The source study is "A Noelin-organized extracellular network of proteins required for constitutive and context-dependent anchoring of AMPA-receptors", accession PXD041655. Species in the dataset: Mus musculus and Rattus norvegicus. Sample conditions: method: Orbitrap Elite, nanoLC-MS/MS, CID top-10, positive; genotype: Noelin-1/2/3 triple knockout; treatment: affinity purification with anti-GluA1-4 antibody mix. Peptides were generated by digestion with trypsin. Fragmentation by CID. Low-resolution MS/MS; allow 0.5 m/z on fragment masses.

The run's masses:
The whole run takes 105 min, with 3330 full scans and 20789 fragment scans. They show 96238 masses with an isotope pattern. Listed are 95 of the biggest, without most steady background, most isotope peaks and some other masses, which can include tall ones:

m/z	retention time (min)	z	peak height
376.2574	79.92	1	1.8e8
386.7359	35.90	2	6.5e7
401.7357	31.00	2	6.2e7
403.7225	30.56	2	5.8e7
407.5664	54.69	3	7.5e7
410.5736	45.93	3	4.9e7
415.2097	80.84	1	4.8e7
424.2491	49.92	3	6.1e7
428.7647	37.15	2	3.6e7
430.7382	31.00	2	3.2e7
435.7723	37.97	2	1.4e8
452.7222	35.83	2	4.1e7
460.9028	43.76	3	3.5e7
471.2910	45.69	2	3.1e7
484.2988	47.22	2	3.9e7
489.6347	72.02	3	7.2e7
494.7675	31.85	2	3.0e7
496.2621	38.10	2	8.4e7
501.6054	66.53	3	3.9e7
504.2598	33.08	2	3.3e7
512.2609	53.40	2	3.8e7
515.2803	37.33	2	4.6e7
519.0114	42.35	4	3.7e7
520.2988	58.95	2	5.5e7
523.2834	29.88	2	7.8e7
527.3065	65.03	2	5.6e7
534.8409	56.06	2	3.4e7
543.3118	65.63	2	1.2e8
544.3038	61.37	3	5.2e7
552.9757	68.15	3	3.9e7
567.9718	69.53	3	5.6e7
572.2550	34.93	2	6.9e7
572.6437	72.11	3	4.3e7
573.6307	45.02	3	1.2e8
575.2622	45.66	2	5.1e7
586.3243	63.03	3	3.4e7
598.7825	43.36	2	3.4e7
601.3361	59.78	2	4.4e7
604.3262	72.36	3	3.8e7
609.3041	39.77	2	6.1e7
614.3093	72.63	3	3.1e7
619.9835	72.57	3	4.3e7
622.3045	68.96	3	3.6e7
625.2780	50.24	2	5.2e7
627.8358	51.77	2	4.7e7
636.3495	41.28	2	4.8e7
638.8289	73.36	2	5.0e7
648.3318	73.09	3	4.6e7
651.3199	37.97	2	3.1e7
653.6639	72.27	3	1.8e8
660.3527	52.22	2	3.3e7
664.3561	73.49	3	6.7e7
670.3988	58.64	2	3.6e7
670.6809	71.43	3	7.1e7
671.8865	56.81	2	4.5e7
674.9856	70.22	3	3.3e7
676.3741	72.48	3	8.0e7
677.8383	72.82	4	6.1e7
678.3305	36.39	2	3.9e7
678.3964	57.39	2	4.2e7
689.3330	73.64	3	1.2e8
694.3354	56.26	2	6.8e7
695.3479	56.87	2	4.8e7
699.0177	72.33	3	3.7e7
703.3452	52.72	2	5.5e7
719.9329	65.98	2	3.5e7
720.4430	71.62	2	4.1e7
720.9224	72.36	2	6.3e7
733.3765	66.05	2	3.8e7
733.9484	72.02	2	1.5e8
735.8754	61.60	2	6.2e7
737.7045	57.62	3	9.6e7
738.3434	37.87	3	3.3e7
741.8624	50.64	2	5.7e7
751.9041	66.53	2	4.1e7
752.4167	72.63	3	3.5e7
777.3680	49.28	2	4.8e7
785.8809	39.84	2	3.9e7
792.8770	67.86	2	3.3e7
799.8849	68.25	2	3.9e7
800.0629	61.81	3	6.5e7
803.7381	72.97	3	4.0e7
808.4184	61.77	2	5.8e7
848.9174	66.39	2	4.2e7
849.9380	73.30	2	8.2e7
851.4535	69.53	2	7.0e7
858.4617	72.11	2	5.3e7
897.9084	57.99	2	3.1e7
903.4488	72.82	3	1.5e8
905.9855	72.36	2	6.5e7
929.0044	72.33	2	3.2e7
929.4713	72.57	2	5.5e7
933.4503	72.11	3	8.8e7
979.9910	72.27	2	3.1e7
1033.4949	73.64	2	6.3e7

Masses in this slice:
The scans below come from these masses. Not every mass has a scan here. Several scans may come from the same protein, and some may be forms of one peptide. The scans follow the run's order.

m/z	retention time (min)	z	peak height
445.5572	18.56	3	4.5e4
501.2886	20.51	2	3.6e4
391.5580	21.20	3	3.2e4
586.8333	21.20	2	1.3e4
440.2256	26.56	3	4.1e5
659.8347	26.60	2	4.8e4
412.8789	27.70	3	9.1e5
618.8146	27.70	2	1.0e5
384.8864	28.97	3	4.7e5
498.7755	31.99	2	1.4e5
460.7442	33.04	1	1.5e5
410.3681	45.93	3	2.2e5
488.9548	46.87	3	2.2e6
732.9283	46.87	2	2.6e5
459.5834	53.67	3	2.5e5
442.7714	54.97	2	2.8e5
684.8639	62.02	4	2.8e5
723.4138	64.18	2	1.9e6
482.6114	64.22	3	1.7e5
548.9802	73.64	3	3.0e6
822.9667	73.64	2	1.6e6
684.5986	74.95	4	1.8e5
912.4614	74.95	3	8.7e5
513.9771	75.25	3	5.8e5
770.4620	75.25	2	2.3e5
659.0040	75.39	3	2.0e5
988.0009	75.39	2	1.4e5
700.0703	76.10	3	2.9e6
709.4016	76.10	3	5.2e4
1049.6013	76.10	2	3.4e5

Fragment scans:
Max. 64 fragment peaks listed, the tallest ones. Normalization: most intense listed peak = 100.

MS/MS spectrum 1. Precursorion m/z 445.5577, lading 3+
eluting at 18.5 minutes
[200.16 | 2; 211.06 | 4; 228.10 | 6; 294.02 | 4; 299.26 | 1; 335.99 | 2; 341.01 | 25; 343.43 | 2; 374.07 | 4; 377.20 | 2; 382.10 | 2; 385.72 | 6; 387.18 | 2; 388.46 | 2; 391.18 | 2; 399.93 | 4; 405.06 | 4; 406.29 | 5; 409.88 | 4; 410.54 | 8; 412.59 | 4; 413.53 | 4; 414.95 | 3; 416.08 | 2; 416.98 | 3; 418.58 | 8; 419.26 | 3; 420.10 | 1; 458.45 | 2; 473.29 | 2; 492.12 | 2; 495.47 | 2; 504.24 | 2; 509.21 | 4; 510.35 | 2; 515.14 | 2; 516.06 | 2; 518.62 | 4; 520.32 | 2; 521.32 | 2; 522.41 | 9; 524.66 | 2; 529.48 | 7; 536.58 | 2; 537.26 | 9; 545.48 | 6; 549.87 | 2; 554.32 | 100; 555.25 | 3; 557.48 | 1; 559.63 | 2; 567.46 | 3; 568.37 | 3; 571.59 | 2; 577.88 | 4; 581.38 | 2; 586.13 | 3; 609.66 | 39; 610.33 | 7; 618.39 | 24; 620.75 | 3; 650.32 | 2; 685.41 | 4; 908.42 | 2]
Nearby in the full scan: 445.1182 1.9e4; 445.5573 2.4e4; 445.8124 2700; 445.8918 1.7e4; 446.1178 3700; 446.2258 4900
Candidate sequences:
  VQAKEEINEM(ox)K 99%
What each peak is: y2 = 294.02 | y4 = 537.26 | y5 = 650.32 | y7 = 908.42 | y9++ = 554.32 | y10++ = 618.39 | b2 = 228.10 | b6 = 685.41 | b7++ = 399.93 | y10-H2O++ or y10-NH3++ = 609.66

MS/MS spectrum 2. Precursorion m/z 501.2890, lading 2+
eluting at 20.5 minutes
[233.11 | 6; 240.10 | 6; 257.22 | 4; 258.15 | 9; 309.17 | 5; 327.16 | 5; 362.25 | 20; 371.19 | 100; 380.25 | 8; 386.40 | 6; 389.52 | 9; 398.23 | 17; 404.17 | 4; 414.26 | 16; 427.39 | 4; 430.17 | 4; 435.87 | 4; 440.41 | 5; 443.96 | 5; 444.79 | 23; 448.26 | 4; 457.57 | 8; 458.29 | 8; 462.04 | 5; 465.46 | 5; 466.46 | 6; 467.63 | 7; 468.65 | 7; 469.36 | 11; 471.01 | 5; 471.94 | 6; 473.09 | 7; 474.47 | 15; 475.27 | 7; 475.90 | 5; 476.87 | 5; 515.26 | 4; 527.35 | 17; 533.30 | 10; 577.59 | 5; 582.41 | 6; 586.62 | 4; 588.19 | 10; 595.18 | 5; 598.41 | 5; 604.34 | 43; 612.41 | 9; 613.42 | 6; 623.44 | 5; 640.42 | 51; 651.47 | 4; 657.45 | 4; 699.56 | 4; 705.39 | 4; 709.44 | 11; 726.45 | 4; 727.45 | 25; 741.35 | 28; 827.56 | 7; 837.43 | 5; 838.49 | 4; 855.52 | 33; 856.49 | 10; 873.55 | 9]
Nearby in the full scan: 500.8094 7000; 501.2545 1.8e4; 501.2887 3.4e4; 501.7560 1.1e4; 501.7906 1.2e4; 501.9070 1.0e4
Candidate sequences:
  RQELLSQK 99%
What each peak is: y3 = 362.25 | b3 = 414.26 | b4 = 527.35 | b5 = 640.42 | b6 = 727.45 | b7 = 855.52 | y2-NH3 = 258.15 | y4-NH3 = 458.29 | b5-NH3 = 623.44 | b6-H2O = 709.44 | b7-H2O = 837.43 | a5 = 612.41 | b7 isotope = 856.49

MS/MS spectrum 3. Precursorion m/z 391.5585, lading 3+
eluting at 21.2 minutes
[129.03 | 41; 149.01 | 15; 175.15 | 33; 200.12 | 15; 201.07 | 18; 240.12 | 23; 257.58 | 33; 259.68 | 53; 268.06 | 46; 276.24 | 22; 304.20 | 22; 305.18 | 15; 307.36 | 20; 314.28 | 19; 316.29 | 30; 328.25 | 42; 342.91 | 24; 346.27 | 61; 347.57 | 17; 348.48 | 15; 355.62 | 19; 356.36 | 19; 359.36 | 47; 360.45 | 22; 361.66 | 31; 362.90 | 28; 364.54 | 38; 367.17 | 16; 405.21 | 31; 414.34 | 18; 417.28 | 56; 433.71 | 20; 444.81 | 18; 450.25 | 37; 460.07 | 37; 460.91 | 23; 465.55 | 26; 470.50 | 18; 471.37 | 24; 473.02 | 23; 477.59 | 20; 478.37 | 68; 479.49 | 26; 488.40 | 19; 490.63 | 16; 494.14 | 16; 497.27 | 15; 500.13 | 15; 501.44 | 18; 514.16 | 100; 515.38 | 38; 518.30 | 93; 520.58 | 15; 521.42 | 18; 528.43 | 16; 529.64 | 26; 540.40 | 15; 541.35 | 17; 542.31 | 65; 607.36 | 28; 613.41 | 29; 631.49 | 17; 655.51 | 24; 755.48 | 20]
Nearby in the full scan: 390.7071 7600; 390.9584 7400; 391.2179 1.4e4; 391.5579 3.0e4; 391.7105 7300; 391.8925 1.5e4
Candidate sequences:
  AKAEAALTAAQK 99%
What each peak is: y3 = 346.27 | y4 = 417.28 | y5 = 518.30 | y5++ = 259.68 | y6 = 631.49 | y6++ = 316.29 | b2 = 200.12 | b5 = 471.37 | b6 = 542.31 | b7 = 655.51 | b9++ = 414.34 | b10++ = 450.25 | b11++ = 514.16 | y1-H2O = 129.03 | b7++ or y3-H2O = 328.25

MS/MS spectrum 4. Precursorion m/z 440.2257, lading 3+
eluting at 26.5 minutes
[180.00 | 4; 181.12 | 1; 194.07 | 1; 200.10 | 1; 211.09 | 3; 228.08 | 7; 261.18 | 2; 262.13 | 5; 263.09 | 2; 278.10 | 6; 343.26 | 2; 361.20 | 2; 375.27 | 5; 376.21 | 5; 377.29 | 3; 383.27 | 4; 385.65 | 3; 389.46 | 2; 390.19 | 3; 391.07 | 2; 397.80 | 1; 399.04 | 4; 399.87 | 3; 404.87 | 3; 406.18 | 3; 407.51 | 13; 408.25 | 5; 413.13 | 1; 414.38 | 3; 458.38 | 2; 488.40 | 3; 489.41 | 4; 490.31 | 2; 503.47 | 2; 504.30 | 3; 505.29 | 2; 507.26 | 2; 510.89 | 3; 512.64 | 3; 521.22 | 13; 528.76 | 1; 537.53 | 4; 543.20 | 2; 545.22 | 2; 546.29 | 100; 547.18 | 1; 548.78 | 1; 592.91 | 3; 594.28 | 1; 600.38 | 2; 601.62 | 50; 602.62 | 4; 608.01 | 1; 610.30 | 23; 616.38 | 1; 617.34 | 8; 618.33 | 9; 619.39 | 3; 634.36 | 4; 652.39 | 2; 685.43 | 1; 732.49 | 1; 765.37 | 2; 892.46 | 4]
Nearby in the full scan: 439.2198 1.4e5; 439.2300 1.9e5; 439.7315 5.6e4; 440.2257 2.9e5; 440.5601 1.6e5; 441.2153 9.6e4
Compared with scan 1, this peptide measures about 16.00 Da lighter. The peaks in common include scan 1's b2. Moved by the same mass, divided by the ion's charge: scan 1's y2 to 278.10, y4 to 521.22, y5 to 634.36, y7 to 892.46, y9++ to 546.29.
Candidate sequences:
  VQAKEEINEMK 99%
What each peak is: y2 = 278.10 | y4 = 521.22 | y5 = 634.36 | y7 = 892.46 | y8++ = 510.89 | y9++ = 546.29 | y10++ = 610.30 | y10+++ = 407.51 | b2 = 228.08 | y3-NH3 = 390.19 | y10-H2O++ = 601.62 | b2-NH3 = 211.09

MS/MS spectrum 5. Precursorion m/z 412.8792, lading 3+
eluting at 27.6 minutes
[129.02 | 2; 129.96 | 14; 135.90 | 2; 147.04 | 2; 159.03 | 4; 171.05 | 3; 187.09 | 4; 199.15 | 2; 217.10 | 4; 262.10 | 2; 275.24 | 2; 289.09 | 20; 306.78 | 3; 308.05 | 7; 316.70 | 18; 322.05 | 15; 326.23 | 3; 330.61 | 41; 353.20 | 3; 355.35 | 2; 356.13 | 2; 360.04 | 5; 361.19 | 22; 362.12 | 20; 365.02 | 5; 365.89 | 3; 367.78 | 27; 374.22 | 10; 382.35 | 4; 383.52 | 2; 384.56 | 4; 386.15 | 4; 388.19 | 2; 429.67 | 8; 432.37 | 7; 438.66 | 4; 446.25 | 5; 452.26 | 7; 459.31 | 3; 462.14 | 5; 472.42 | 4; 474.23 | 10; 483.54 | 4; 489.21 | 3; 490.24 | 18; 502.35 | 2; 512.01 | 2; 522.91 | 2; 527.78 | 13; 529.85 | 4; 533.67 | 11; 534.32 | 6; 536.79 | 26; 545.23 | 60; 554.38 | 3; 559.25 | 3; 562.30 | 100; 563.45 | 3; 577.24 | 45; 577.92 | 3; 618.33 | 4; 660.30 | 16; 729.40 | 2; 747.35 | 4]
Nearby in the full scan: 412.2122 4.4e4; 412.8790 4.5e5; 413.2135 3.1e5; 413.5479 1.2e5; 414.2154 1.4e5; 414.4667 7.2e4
Candidate sequences:
  TGMAALDSKASGK 99%
What each peak is: y1 = 147.04 | y4 = 362.12 | y5 = 490.24 | y6 = 577.24 | y6++ = 289.09 | y10+++ = 316.70 | b2 = 159.03 | b4 = 361.19 | b6 = 545.23 | b7 = 660.30 | b7++ = 330.61 | b8 = 747.35 | b8++ = 374.22 | y1-H2O = 129.02 | y1-NH3 = 129.96 | b12-H2O++ = 536.79 | a3 = 262.10 | y10++ or b10++ = 474.23

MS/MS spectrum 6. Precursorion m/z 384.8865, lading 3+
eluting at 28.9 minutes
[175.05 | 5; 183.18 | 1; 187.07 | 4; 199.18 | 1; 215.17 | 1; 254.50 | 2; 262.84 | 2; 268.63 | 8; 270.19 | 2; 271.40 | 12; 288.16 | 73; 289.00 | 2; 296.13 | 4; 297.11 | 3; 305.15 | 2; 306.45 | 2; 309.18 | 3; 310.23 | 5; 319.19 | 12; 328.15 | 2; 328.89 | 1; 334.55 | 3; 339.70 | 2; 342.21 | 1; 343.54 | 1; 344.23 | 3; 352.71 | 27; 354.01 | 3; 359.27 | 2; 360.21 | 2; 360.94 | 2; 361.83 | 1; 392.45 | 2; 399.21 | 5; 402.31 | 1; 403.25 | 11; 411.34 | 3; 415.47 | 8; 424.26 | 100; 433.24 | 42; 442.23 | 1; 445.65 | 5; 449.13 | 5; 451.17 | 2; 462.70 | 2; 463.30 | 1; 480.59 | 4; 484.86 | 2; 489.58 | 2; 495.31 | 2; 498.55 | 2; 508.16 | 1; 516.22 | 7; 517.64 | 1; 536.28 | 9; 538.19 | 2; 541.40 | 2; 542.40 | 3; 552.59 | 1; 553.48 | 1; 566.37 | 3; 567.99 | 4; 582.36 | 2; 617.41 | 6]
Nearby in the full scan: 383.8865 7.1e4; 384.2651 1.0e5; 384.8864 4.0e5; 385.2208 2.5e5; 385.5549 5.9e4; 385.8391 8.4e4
Candidate sequences:
  RIEHTIDLR 99%
What each peak is: y1 = 175.05 | y2 = 288.16 | y3 = 403.25 | y4 = 516.22 | y5 = 617.41 | y5++ = 309.18 | b3 = 399.21 | b4 = 536.28 | b4++ = 268.63 | b5++ = 319.19 | b7++ = 433.24 | b7-H2O++ = 424.26

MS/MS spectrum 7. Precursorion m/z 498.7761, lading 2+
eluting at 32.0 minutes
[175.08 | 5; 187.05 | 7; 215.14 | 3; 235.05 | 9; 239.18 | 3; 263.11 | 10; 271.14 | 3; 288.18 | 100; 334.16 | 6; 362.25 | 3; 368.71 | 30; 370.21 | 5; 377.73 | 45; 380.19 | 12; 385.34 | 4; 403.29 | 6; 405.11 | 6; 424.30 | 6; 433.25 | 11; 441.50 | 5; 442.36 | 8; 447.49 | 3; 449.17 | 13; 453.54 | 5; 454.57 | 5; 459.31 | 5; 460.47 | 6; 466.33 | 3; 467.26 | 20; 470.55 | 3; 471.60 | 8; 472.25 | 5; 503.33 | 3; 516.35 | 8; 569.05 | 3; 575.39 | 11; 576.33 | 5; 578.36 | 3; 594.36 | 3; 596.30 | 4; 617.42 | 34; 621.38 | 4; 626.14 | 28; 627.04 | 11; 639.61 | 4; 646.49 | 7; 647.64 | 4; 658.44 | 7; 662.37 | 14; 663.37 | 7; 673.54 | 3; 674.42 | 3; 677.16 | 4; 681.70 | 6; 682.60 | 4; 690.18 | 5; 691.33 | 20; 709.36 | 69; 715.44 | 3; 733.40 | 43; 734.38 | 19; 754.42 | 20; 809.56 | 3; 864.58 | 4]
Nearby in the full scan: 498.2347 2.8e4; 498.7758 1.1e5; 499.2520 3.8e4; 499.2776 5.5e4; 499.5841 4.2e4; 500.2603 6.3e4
Compared with scan 6, the neutral mass is about 156.10 Da lighter. The peaks in common include that scan's y1, y2, y3, y4 and y5. Moved by the same mass: that scan's b4 to 380.19 (b3 here).
Candidate sequences:
  IEHTIDLR 99%
What each peak is: y1 = 175.08 | y2 = 288.18 | y3 = 403.29 | y4 = 516.35 | y5 = 617.42 | y6 = 754.42 | y6++ = 377.73 | b3 = 380.19 | b5 = 594.36 | b6 = 709.36 | y2-NH3 = 271.14 | y6-H2O++ = 368.71 | y7-H2O++ = 433.25 | b3-H2O = 362.25 | b6-H2O = 691.33 | a2 = 215.14

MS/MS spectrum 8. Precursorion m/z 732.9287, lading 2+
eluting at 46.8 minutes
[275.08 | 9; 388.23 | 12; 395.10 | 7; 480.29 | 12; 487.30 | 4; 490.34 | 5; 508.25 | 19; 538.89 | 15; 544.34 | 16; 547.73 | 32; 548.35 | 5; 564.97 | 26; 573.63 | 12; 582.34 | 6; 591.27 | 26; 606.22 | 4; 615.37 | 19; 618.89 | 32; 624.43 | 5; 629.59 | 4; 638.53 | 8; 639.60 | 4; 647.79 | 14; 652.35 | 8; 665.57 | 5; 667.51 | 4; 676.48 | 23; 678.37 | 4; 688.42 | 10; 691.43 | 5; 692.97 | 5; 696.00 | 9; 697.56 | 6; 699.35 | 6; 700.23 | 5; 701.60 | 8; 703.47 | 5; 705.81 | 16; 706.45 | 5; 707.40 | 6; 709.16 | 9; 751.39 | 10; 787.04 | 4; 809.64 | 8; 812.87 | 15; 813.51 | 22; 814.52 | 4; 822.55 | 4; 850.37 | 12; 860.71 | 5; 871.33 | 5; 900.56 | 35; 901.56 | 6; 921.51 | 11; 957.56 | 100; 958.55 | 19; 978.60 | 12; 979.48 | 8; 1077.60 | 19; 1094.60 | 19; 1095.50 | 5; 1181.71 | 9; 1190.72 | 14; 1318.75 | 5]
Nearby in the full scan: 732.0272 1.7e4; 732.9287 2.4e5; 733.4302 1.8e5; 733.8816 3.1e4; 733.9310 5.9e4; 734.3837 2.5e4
Candidate sequences:
  IGISHGSVVAGVIGAK 99%
What each peak is: y3 = 275.08 | y4 = 388.23 | y5 = 487.30 | y6 = 544.34 | y7 = 615.37 | y9 = 813.51 | y10 = 900.56 | y11 = 957.56 | y12 = 1094.60 | y12++ = 547.73 | y13 = 1181.71 | y13++ = 591.27 | y14++ = 647.79 | y15++ = 676.48 | b5 = 508.25 | b7 = 652.35 | b8 = 751.39 | b9 = 850.37 | b10 = 921.51 | b11 = 978.60 | b12 = 1077.60 | b13 = 1190.72 | b15 = 1318.75 | y12-H2O++ = 538.89 | y13-H2O++ = 582.34 | b5-H2O = 490.34 | a5 = 480.29 | a9 = 822.55 | y9 isotope = 814.52 | y10 isotope = 901.56 | y11 isotope = 958.55 | b11 isotope = 979.48 | y12 isotope = 1095.50

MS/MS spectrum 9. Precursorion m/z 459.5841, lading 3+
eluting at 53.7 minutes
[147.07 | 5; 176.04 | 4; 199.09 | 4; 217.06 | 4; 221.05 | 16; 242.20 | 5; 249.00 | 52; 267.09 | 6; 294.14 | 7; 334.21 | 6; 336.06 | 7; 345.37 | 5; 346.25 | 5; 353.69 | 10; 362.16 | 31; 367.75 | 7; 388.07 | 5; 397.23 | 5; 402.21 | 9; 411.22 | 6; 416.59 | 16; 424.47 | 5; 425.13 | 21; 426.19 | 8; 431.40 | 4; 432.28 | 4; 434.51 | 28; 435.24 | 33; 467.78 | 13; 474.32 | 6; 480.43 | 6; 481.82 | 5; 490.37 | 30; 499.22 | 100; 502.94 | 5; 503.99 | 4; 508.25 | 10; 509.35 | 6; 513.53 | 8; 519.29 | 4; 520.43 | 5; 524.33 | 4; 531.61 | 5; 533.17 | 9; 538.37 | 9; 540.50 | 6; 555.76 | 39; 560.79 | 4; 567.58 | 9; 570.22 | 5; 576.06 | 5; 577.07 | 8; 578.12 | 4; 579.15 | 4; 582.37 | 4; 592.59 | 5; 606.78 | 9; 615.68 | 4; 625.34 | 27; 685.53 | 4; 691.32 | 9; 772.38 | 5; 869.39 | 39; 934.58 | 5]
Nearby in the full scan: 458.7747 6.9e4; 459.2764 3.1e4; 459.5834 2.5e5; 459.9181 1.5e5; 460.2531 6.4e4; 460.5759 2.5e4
Candidate sequences:
  EHIKPFSLMFK 99%
What each peak is: y1 = 147.07 | y2 = 294.14 | y3 = 425.13 | y4 = 538.37 | y5 = 625.34 | y6 = 772.38 | y7 = 869.39 | y7++ = 435.24 | y8++ = 499.22 | y9++ = 555.76 | y10+++ = 416.59 | b2 = 267.09 | b4 = 508.25 | b2-H2O = 249.00 | b8-H2O++ = 467.78 | b9-H2O++ = 533.17 | b10-H2O++ = 606.78 | b3-H2O or b9+++ = 362.16 | y8-H2O++ or b4-H2O = 490.37 | y3 isotope = 426.19

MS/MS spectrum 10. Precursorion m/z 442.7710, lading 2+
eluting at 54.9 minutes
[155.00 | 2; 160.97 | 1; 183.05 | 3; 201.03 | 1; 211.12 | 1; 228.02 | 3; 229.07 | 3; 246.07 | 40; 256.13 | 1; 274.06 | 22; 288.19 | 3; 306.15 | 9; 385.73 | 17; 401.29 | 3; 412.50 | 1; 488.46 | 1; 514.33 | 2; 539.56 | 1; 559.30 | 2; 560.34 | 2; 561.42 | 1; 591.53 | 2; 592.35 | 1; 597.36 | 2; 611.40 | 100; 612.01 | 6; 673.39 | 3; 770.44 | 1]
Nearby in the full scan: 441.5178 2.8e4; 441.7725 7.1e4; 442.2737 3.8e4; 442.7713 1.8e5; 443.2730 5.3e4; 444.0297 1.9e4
Candidate sequences:
  C(cam)LPLILR 99%
What each peak is: y2 = 288.19 | y3 = 401.29 | y5 = 611.40 | y5++ = 306.15 | b2 = 274.06 | b5 = 597.36 | b2-H2O = 256.13 | a2 = 246.07

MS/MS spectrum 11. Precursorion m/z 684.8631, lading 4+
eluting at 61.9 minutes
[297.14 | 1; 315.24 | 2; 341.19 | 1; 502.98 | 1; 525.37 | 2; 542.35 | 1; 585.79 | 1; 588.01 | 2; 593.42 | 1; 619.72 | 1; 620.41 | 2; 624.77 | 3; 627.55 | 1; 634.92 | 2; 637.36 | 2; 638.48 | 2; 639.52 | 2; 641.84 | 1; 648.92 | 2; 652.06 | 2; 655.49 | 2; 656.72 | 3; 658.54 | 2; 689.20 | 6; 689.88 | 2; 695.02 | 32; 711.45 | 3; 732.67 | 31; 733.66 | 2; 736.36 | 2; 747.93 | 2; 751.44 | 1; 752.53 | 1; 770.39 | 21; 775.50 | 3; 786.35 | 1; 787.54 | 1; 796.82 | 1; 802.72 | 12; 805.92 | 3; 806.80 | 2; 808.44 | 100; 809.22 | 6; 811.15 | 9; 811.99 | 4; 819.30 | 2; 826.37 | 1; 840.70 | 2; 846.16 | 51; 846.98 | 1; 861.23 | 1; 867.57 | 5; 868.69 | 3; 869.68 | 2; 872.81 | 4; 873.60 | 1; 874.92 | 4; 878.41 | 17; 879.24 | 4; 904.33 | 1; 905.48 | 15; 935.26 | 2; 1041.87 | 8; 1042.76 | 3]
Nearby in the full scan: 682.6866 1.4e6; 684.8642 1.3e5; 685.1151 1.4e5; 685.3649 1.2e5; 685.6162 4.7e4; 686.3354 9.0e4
Candidate sequences:
  NSINLLPNHLAQALHVQSGPEEINK 99%
What each peak is: y14++ = 775.50 | y15++ = 811.15 | y16++ = 867.57 | y19++ = 1041.87 | y19+++ = 695.02 | y20+++ = 732.67 | y21+++ = 770.39 | y22+++ = 808.44 | y23+++ = 846.16 | y24+++ = 874.92 | b6 = 655.49 | b12++ = 658.54 | b6-H2O = 637.36

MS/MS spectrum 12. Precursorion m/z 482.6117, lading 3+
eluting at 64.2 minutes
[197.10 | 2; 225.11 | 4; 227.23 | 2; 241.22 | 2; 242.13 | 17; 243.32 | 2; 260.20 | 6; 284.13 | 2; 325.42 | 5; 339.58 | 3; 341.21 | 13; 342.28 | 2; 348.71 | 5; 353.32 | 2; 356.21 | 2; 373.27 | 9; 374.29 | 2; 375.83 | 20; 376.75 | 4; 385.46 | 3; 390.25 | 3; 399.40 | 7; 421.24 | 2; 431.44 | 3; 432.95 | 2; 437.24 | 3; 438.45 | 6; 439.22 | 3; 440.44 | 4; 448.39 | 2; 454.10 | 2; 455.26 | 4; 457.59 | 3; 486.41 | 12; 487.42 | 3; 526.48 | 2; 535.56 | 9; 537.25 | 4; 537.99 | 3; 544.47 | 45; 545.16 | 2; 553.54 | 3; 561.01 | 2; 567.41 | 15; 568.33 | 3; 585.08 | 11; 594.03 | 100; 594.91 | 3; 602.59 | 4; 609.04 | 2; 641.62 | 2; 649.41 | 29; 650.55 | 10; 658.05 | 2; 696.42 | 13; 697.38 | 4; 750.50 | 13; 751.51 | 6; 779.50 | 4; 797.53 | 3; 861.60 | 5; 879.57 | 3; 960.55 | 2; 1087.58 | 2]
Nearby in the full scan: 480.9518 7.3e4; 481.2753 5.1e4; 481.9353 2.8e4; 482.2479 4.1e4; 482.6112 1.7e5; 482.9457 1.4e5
Candidate sequences:
  IQVPEETYLILK 99%
What each peak is: y2 = 260.20 | y3 = 373.27 | y4 = 486.41 | y5 = 649.41 | y6 = 750.50 | y6++ = 375.83 | y7 = 879.57 | y7++ = 440.44 | y9++ = 553.54 | b2 = 242.13 | b3 = 341.21 | b5 = 567.41 | b6 = 696.42 | b6++ = 348.71 | b7 = 797.53 | b7++ = 399.40 | b8 = 960.55 | b9++ = 537.25 | b10++ = 594.03 | y9-H2O++ = 544.47 | b2-NH3 = 225.11 | b7-H2O++ = 390.25 | b10-H2O++ = 585.08 | y3 isotope = 374.29 | y4 isotope = 487.42 | b5 isotope = 568.33 | b6 isotope = 697.38 | y6 isotope = 751.51

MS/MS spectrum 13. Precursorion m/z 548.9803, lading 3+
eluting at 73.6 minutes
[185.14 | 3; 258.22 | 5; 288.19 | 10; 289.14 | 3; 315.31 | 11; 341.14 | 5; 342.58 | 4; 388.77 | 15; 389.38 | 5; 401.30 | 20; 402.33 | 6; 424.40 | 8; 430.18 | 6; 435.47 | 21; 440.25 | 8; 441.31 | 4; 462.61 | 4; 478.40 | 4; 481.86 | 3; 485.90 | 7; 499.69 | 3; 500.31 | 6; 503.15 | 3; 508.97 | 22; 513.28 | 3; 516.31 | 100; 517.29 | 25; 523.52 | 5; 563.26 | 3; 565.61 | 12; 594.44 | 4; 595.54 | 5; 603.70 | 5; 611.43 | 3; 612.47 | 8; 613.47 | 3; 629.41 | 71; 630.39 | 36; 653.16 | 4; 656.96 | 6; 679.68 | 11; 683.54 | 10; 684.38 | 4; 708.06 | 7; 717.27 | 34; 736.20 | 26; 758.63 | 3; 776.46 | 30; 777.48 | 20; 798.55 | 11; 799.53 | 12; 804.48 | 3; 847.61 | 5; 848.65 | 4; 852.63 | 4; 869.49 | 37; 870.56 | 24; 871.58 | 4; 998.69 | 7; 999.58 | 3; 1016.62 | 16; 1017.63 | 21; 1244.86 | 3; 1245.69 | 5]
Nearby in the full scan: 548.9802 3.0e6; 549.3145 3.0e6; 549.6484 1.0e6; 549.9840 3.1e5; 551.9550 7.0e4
Candidate sequences:
  IVQVTAADAFLDLIR 99%
What each peak is: y2 = 288.19 | y3 = 401.30 | y4 = 516.31 | y5 = 629.41 | y5++ = 315.31 | y6 = 776.46 | y6++ = 388.77 | y7 = 847.61 | y7++ = 424.40 | y8++ = 481.86 | y13++ = 717.27 | b3 = 341.14 | b4 = 440.25 | b6 = 612.47 | b7 = 683.54 | b8 = 798.55 | b9 = 869.49 | b9++ = 435.47 | b10 = 1016.62 | b10++ = 508.97 | b11++ = 565.61 | b13++ = 679.68 | b14++ = 736.20 | y5-H2O = 611.43 | a2 = 185.14 | y3 isotope = 402.33 | b6 isotope = 613.47 | y5 isotope = 630.39 | b7 isotope = 684.38 | y6 isotope = 777.48 | b9 isotope = 870.56

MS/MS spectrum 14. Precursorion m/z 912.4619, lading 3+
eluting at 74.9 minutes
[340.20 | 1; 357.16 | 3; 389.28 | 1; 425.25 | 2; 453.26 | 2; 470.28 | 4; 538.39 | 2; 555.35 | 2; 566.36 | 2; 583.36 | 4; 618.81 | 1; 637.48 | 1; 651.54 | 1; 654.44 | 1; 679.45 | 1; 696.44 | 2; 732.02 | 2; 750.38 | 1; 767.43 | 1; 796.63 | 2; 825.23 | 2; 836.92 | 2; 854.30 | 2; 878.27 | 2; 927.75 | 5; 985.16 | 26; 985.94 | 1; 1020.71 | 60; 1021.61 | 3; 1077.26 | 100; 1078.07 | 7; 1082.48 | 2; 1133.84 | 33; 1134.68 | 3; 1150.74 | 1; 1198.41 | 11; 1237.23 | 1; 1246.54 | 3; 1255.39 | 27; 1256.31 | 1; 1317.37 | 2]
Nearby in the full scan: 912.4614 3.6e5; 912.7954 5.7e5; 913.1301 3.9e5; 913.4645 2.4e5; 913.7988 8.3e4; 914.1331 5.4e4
Candidate sequences:
  LLNEIIADFDELLGEDRFQDIEK 99%
What each peak is: y15++ = 927.75 | y16++ = 985.16 | y17++ = 1020.71 | y18++ = 1077.26 | y19++ = 1133.84 | y20++ = 1198.41 | y21++ = 1255.39 | b4 = 470.28 | b5 = 583.36 | b4-NH3 = 453.26

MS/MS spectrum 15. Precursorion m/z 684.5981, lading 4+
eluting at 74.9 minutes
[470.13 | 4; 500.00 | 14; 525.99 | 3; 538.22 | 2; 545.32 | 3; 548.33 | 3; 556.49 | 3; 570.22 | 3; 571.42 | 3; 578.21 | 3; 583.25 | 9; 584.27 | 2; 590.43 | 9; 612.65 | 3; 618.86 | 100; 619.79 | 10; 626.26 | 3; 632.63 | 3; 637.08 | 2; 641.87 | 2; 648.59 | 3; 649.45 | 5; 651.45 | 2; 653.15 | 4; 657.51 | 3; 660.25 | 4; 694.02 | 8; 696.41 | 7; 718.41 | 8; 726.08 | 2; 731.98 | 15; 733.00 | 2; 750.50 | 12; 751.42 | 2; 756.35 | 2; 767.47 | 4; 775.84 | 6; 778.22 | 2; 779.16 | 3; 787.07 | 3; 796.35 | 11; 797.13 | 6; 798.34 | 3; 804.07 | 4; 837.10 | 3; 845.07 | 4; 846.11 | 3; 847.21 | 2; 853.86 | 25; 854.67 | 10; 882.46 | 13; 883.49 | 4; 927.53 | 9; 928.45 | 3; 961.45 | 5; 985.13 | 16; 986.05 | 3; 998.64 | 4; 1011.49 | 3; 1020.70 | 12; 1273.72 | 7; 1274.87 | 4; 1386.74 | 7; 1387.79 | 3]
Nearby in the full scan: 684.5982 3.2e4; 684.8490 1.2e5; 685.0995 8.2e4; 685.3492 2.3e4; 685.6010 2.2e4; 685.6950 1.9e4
The same neutral mass as scan 14, at another charge and at about the same time. The peaks in common include scan 14's b5, y15++, y16++ and y17++.
Candidate sequences:
  LLNEIIADFDELLGEDRFQDIEK 99%
What each peak is: y9++ = 590.43 | y12++ = 731.98 | y13++ = 796.35 | y14++ = 853.86 | y15++ = 927.53 | y16++ = 985.13 | y17++ = 1020.70 | b5 = 583.25 | b6 = 696.41 | b7 = 767.47 | b8 = 882.46 | b11 = 1273.72 | b12 = 1386.74 | b12++ = 694.02 | y15+++ or y10++ = 618.86 | b13++ or b7-NH3 = 750.50 | b5 isotope = 584.27 | b8 isotope = 883.49 | b11 isotope = 1274.87 | b12 isotope = 1387.79

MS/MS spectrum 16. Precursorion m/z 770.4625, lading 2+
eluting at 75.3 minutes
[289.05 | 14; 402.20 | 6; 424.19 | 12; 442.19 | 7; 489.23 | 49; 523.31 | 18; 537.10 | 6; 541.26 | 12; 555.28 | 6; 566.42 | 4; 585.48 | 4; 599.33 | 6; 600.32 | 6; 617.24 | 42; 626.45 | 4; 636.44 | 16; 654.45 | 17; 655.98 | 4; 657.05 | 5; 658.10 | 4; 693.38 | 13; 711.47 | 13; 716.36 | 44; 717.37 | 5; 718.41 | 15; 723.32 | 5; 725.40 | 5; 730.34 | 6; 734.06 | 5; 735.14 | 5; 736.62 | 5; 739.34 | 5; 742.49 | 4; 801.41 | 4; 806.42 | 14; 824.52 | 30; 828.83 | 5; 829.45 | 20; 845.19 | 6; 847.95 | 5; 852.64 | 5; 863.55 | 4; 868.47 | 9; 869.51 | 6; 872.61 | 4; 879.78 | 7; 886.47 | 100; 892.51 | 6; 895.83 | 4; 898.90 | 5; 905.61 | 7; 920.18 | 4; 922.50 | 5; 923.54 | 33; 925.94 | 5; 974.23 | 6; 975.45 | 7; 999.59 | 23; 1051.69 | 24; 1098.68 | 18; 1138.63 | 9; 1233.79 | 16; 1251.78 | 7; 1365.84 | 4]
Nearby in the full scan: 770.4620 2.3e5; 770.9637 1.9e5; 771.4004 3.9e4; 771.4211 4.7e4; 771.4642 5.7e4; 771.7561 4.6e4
Candidate sequences:
  SLAAVVLGLVQSLNR 99%
What each peak is: y2 = 289.05 | y3 = 402.20 | y4 = 489.23 | y5 = 617.24 | y6 = 716.36 | y7 = 829.45 | y8 = 886.47 | y9 = 999.59 | y10 = 1098.68 | b5 = 442.19 | b6 = 541.26 | b7 = 654.45 | b8 = 711.47 | b9 = 824.52 | b10 = 923.54 | b11 = 1051.69 | b12 = 1138.63 | b14 = 1365.84 | y5-NH3 = 600.32 | y8-H2O = 868.47 | b5-H2O = 424.19 | b6-H2O = 523.31 | b7-H2O = 636.44 | b8-H2O = 693.38 | b9-H2O = 806.42 | b10-H2O = 905.61 | b13-H2O = 1233.79 | y6 isotope = 717.37

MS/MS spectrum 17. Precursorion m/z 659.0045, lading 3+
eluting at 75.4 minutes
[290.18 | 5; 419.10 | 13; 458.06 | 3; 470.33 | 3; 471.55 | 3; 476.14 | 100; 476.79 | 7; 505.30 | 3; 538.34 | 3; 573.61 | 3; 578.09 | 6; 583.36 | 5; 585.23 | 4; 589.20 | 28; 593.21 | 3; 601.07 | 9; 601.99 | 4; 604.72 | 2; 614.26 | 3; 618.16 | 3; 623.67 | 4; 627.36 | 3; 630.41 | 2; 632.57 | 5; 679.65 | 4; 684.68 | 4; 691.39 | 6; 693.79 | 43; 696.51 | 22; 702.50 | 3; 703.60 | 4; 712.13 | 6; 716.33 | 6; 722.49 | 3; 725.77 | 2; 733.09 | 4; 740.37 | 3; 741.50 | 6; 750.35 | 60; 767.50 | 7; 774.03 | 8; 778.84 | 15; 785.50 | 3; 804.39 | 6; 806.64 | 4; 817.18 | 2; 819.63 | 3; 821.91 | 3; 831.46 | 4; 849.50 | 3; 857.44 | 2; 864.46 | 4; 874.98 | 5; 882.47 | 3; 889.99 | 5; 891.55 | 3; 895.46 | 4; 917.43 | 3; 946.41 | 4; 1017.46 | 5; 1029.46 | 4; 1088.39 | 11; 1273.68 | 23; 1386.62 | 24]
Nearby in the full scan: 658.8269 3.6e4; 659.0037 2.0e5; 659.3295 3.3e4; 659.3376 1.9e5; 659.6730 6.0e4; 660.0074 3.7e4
Relative to scan 15, the neutral mass is about 760.37 Da lighter. The peaks in common include that scan's b5, b6, b7, b8, b11, b12 and b12++. Moved by the same mass, divided by the ion's charge: scan 15's y16++ to 604.72 (y10++ here).
Candidate sequences:
  LLNEIIADFDELLGEDR 99%
What each peak is: y2 = 290.18 | y3 = 419.10 | y4 = 476.14 | y5 = 589.20 | y6 = 702.50 | y7 = 831.46 | y8 = 946.41 | y10++ = 604.72 | y15++ = 874.98 | b4 = 470.33 | b5 = 583.36 | b6 = 696.51 | b7 = 767.50 | b8 = 882.47 | b9 = 1029.46 | b11 = 1273.68 | b12 = 1386.62 | b12++ = 693.79 | b13++ = 750.35 | b14++ = 778.84 | b8-H2O = 864.46

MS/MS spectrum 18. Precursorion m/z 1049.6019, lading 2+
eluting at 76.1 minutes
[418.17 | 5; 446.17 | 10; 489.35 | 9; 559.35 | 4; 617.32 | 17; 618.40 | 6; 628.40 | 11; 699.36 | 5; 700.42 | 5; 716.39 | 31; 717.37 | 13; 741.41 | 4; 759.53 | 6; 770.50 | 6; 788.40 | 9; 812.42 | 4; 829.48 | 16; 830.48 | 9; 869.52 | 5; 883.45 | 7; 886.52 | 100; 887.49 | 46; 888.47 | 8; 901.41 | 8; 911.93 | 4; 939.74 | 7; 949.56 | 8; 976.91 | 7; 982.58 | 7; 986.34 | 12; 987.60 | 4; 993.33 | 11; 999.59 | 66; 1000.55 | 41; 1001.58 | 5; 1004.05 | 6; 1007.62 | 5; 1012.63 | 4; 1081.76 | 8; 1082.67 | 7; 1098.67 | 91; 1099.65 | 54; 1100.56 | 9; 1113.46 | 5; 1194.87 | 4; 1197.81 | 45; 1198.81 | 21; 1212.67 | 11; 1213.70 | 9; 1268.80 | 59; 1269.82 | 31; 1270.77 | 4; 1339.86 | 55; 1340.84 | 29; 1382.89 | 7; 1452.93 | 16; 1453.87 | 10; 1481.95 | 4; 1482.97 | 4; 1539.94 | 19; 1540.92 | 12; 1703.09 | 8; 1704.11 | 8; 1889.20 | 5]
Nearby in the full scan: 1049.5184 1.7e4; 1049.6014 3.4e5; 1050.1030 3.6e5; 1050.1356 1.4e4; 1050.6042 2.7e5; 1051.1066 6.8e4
Compared with scan 16, this peptide measures about 558.28 Da heavier. The peaks in common include scan 16's y4, y5, y6, y7, y8, y9 and y10. Shifted by that mass: scan 16's b7 to 1212.67 (b12 here), b9 to 1382.89 (b14 here), b10 to 1481.95 (b15 here).
Candidate sequences:
  LPGQYSLAAVVLGLVQSLNR 99%
What each peak is: y4 = 489.35 | y5 = 617.32 | y6 = 716.39 | y7 = 829.48 | y8 = 886.52 | y9 = 999.59 | y10 = 1098.67 | y11 = 1197.81 | y12 = 1268.80 | y13 = 1339.86 | y14 = 1452.93 | y15 = 1539.94 | y15++ = 770.50 | y16 = 1703.09 | y19++ = 993.33 | b5 = 559.35 | b7 = 759.53 | b8 = 830.48 | b9 = 901.41 | b12 = 1212.67 | b14 = 1382.89 | b15 = 1481.95 | y6-NH3 = 699.36 | y8-NH3 = 869.52 | b6-H2O = 628.40 | b7-H2O = 741.41 | b8-H2O = 812.42 | b9-H2O = 883.45 | b11-H2O or y10-NH3 = 1081.76 | y6 isotope = 717.37 | y8 isotope = 887.49 | y11 isotope = 1198.81 | b12 isotope = 1213.70 | y13 isotope = 1340.84 | y14 isotope = 1453.87 | b15 isotope = 1482.97 | y15 isotope = 1540.92 | y16 isotope = 1704.11

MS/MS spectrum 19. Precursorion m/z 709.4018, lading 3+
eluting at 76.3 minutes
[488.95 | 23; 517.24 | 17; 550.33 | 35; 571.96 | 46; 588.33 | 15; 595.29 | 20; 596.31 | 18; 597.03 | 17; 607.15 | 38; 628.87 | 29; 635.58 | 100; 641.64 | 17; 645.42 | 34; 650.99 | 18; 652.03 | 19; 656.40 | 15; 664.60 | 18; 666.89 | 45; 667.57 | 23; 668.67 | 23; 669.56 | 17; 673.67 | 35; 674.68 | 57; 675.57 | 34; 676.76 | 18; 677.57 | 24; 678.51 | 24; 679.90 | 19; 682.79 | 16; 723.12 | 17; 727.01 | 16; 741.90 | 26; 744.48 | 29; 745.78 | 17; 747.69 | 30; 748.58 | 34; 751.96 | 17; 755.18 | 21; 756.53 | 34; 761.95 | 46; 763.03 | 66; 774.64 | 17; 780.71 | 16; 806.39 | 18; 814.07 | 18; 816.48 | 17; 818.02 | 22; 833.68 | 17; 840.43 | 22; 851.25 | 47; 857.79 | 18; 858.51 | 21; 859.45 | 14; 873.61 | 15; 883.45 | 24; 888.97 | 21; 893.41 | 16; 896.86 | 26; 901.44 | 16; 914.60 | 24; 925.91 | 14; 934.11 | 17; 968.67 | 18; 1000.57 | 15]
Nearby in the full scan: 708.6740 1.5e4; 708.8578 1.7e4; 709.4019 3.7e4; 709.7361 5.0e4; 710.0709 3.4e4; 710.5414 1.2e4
Candidate sequences:
  LPGQYSLAAVVLGLVQS(fo)LNR 35%
What each peak is: y4 = 517.24 | y5 = 645.42 | y6 = 744.48 | y8 = 914.60 | b9 = 901.44 | b10 = 1000.57 | b11++ = 550.33 | b12++ = 607.15 | b13++ = 635.58

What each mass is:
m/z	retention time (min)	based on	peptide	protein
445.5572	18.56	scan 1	VQAKEEINEM(ox)K	Adcy8
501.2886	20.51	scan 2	RQELLSQK	Itsn2
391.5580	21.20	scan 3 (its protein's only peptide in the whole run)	AKAEAALTAAQK	Jph3 (rests on one peptide)
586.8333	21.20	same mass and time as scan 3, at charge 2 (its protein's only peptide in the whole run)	AKAEAALTAAQK	Jph3 (rests on one peptide)
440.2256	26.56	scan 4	VQAKEEINEMK	Adcy8
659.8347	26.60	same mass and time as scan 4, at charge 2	VQAKEEINEMK	Adcy8
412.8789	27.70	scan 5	TGMAALDSKASGK	Slc1a3
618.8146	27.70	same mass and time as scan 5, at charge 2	TGMAALDSKASGK	Slc1a3
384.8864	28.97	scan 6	RIEHTIDLR	Adcy8
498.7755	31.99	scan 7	IEHTIDLR	Adcy8
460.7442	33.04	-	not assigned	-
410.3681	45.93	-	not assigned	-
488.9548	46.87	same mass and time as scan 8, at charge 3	IGISHGSVVAGVIGAK	Adcy8
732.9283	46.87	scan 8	IGISHGSVVAGVIGAK	Adcy8
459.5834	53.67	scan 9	EHIKPFSLMFK	Adcy8
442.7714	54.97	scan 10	C(cam)LPLILR	Adcy8
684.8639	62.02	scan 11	NSINLLPNHLAQALHVQSGPEEINK	Adcy8
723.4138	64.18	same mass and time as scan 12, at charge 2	IQVPEETYLILK	Adcy8
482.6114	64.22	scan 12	IQVPEETYLILK	Adcy8
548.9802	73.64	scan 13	IVQVTAADAFLDLIR	Slc1a3
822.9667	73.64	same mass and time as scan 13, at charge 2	IVQVTAADAFLDLIR	Slc1a3
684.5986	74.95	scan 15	LLNEIIADFDELLGEDRFQDIEK	Adcy8
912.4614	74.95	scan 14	LLNEIIADFDELLGEDRFQDIEK	Adcy8
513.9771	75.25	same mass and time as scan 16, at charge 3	SLAAVVLGLVQSLNR	Adcy8
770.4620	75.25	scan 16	SLAAVVLGLVQSLNR	Adcy8
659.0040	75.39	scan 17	LLNEIIADFDELLGEDR	Adcy8
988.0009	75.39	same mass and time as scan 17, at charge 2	LLNEIIADFDELLGEDR	Adcy8
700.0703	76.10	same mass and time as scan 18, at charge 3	LPGQYSLAAVVLGLVQSLNR	Adcy8
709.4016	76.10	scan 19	LPGQYSLAAVVLGLVQS(fo)LNR (only a guess)	Adcy8, if the peptide is right
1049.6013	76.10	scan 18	LPGQYSLAAVVLGLVQSLNR	Adcy8

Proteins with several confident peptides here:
- Scans 1, 4, 6, 7, 8, 9, 10, 11, 12, 14, 15, 16, 17 and 18: 12 peptides of Adenylate cyclase type 8 (Adcy8, P97490). These scans cover residues 643-676, 684-694, 764-770, 929-939, 1008-1030, 1087-1102, 1128-1139 and 1184-1203 of its 1249 residues. Scan 19 may belong here too.
- Scans 5 and 13: 2 peptides of Excitatory amino acid transporter 1 (Slc1a3, P56564). These scans cover residues 106-118 and 161-175 of its 543 residues.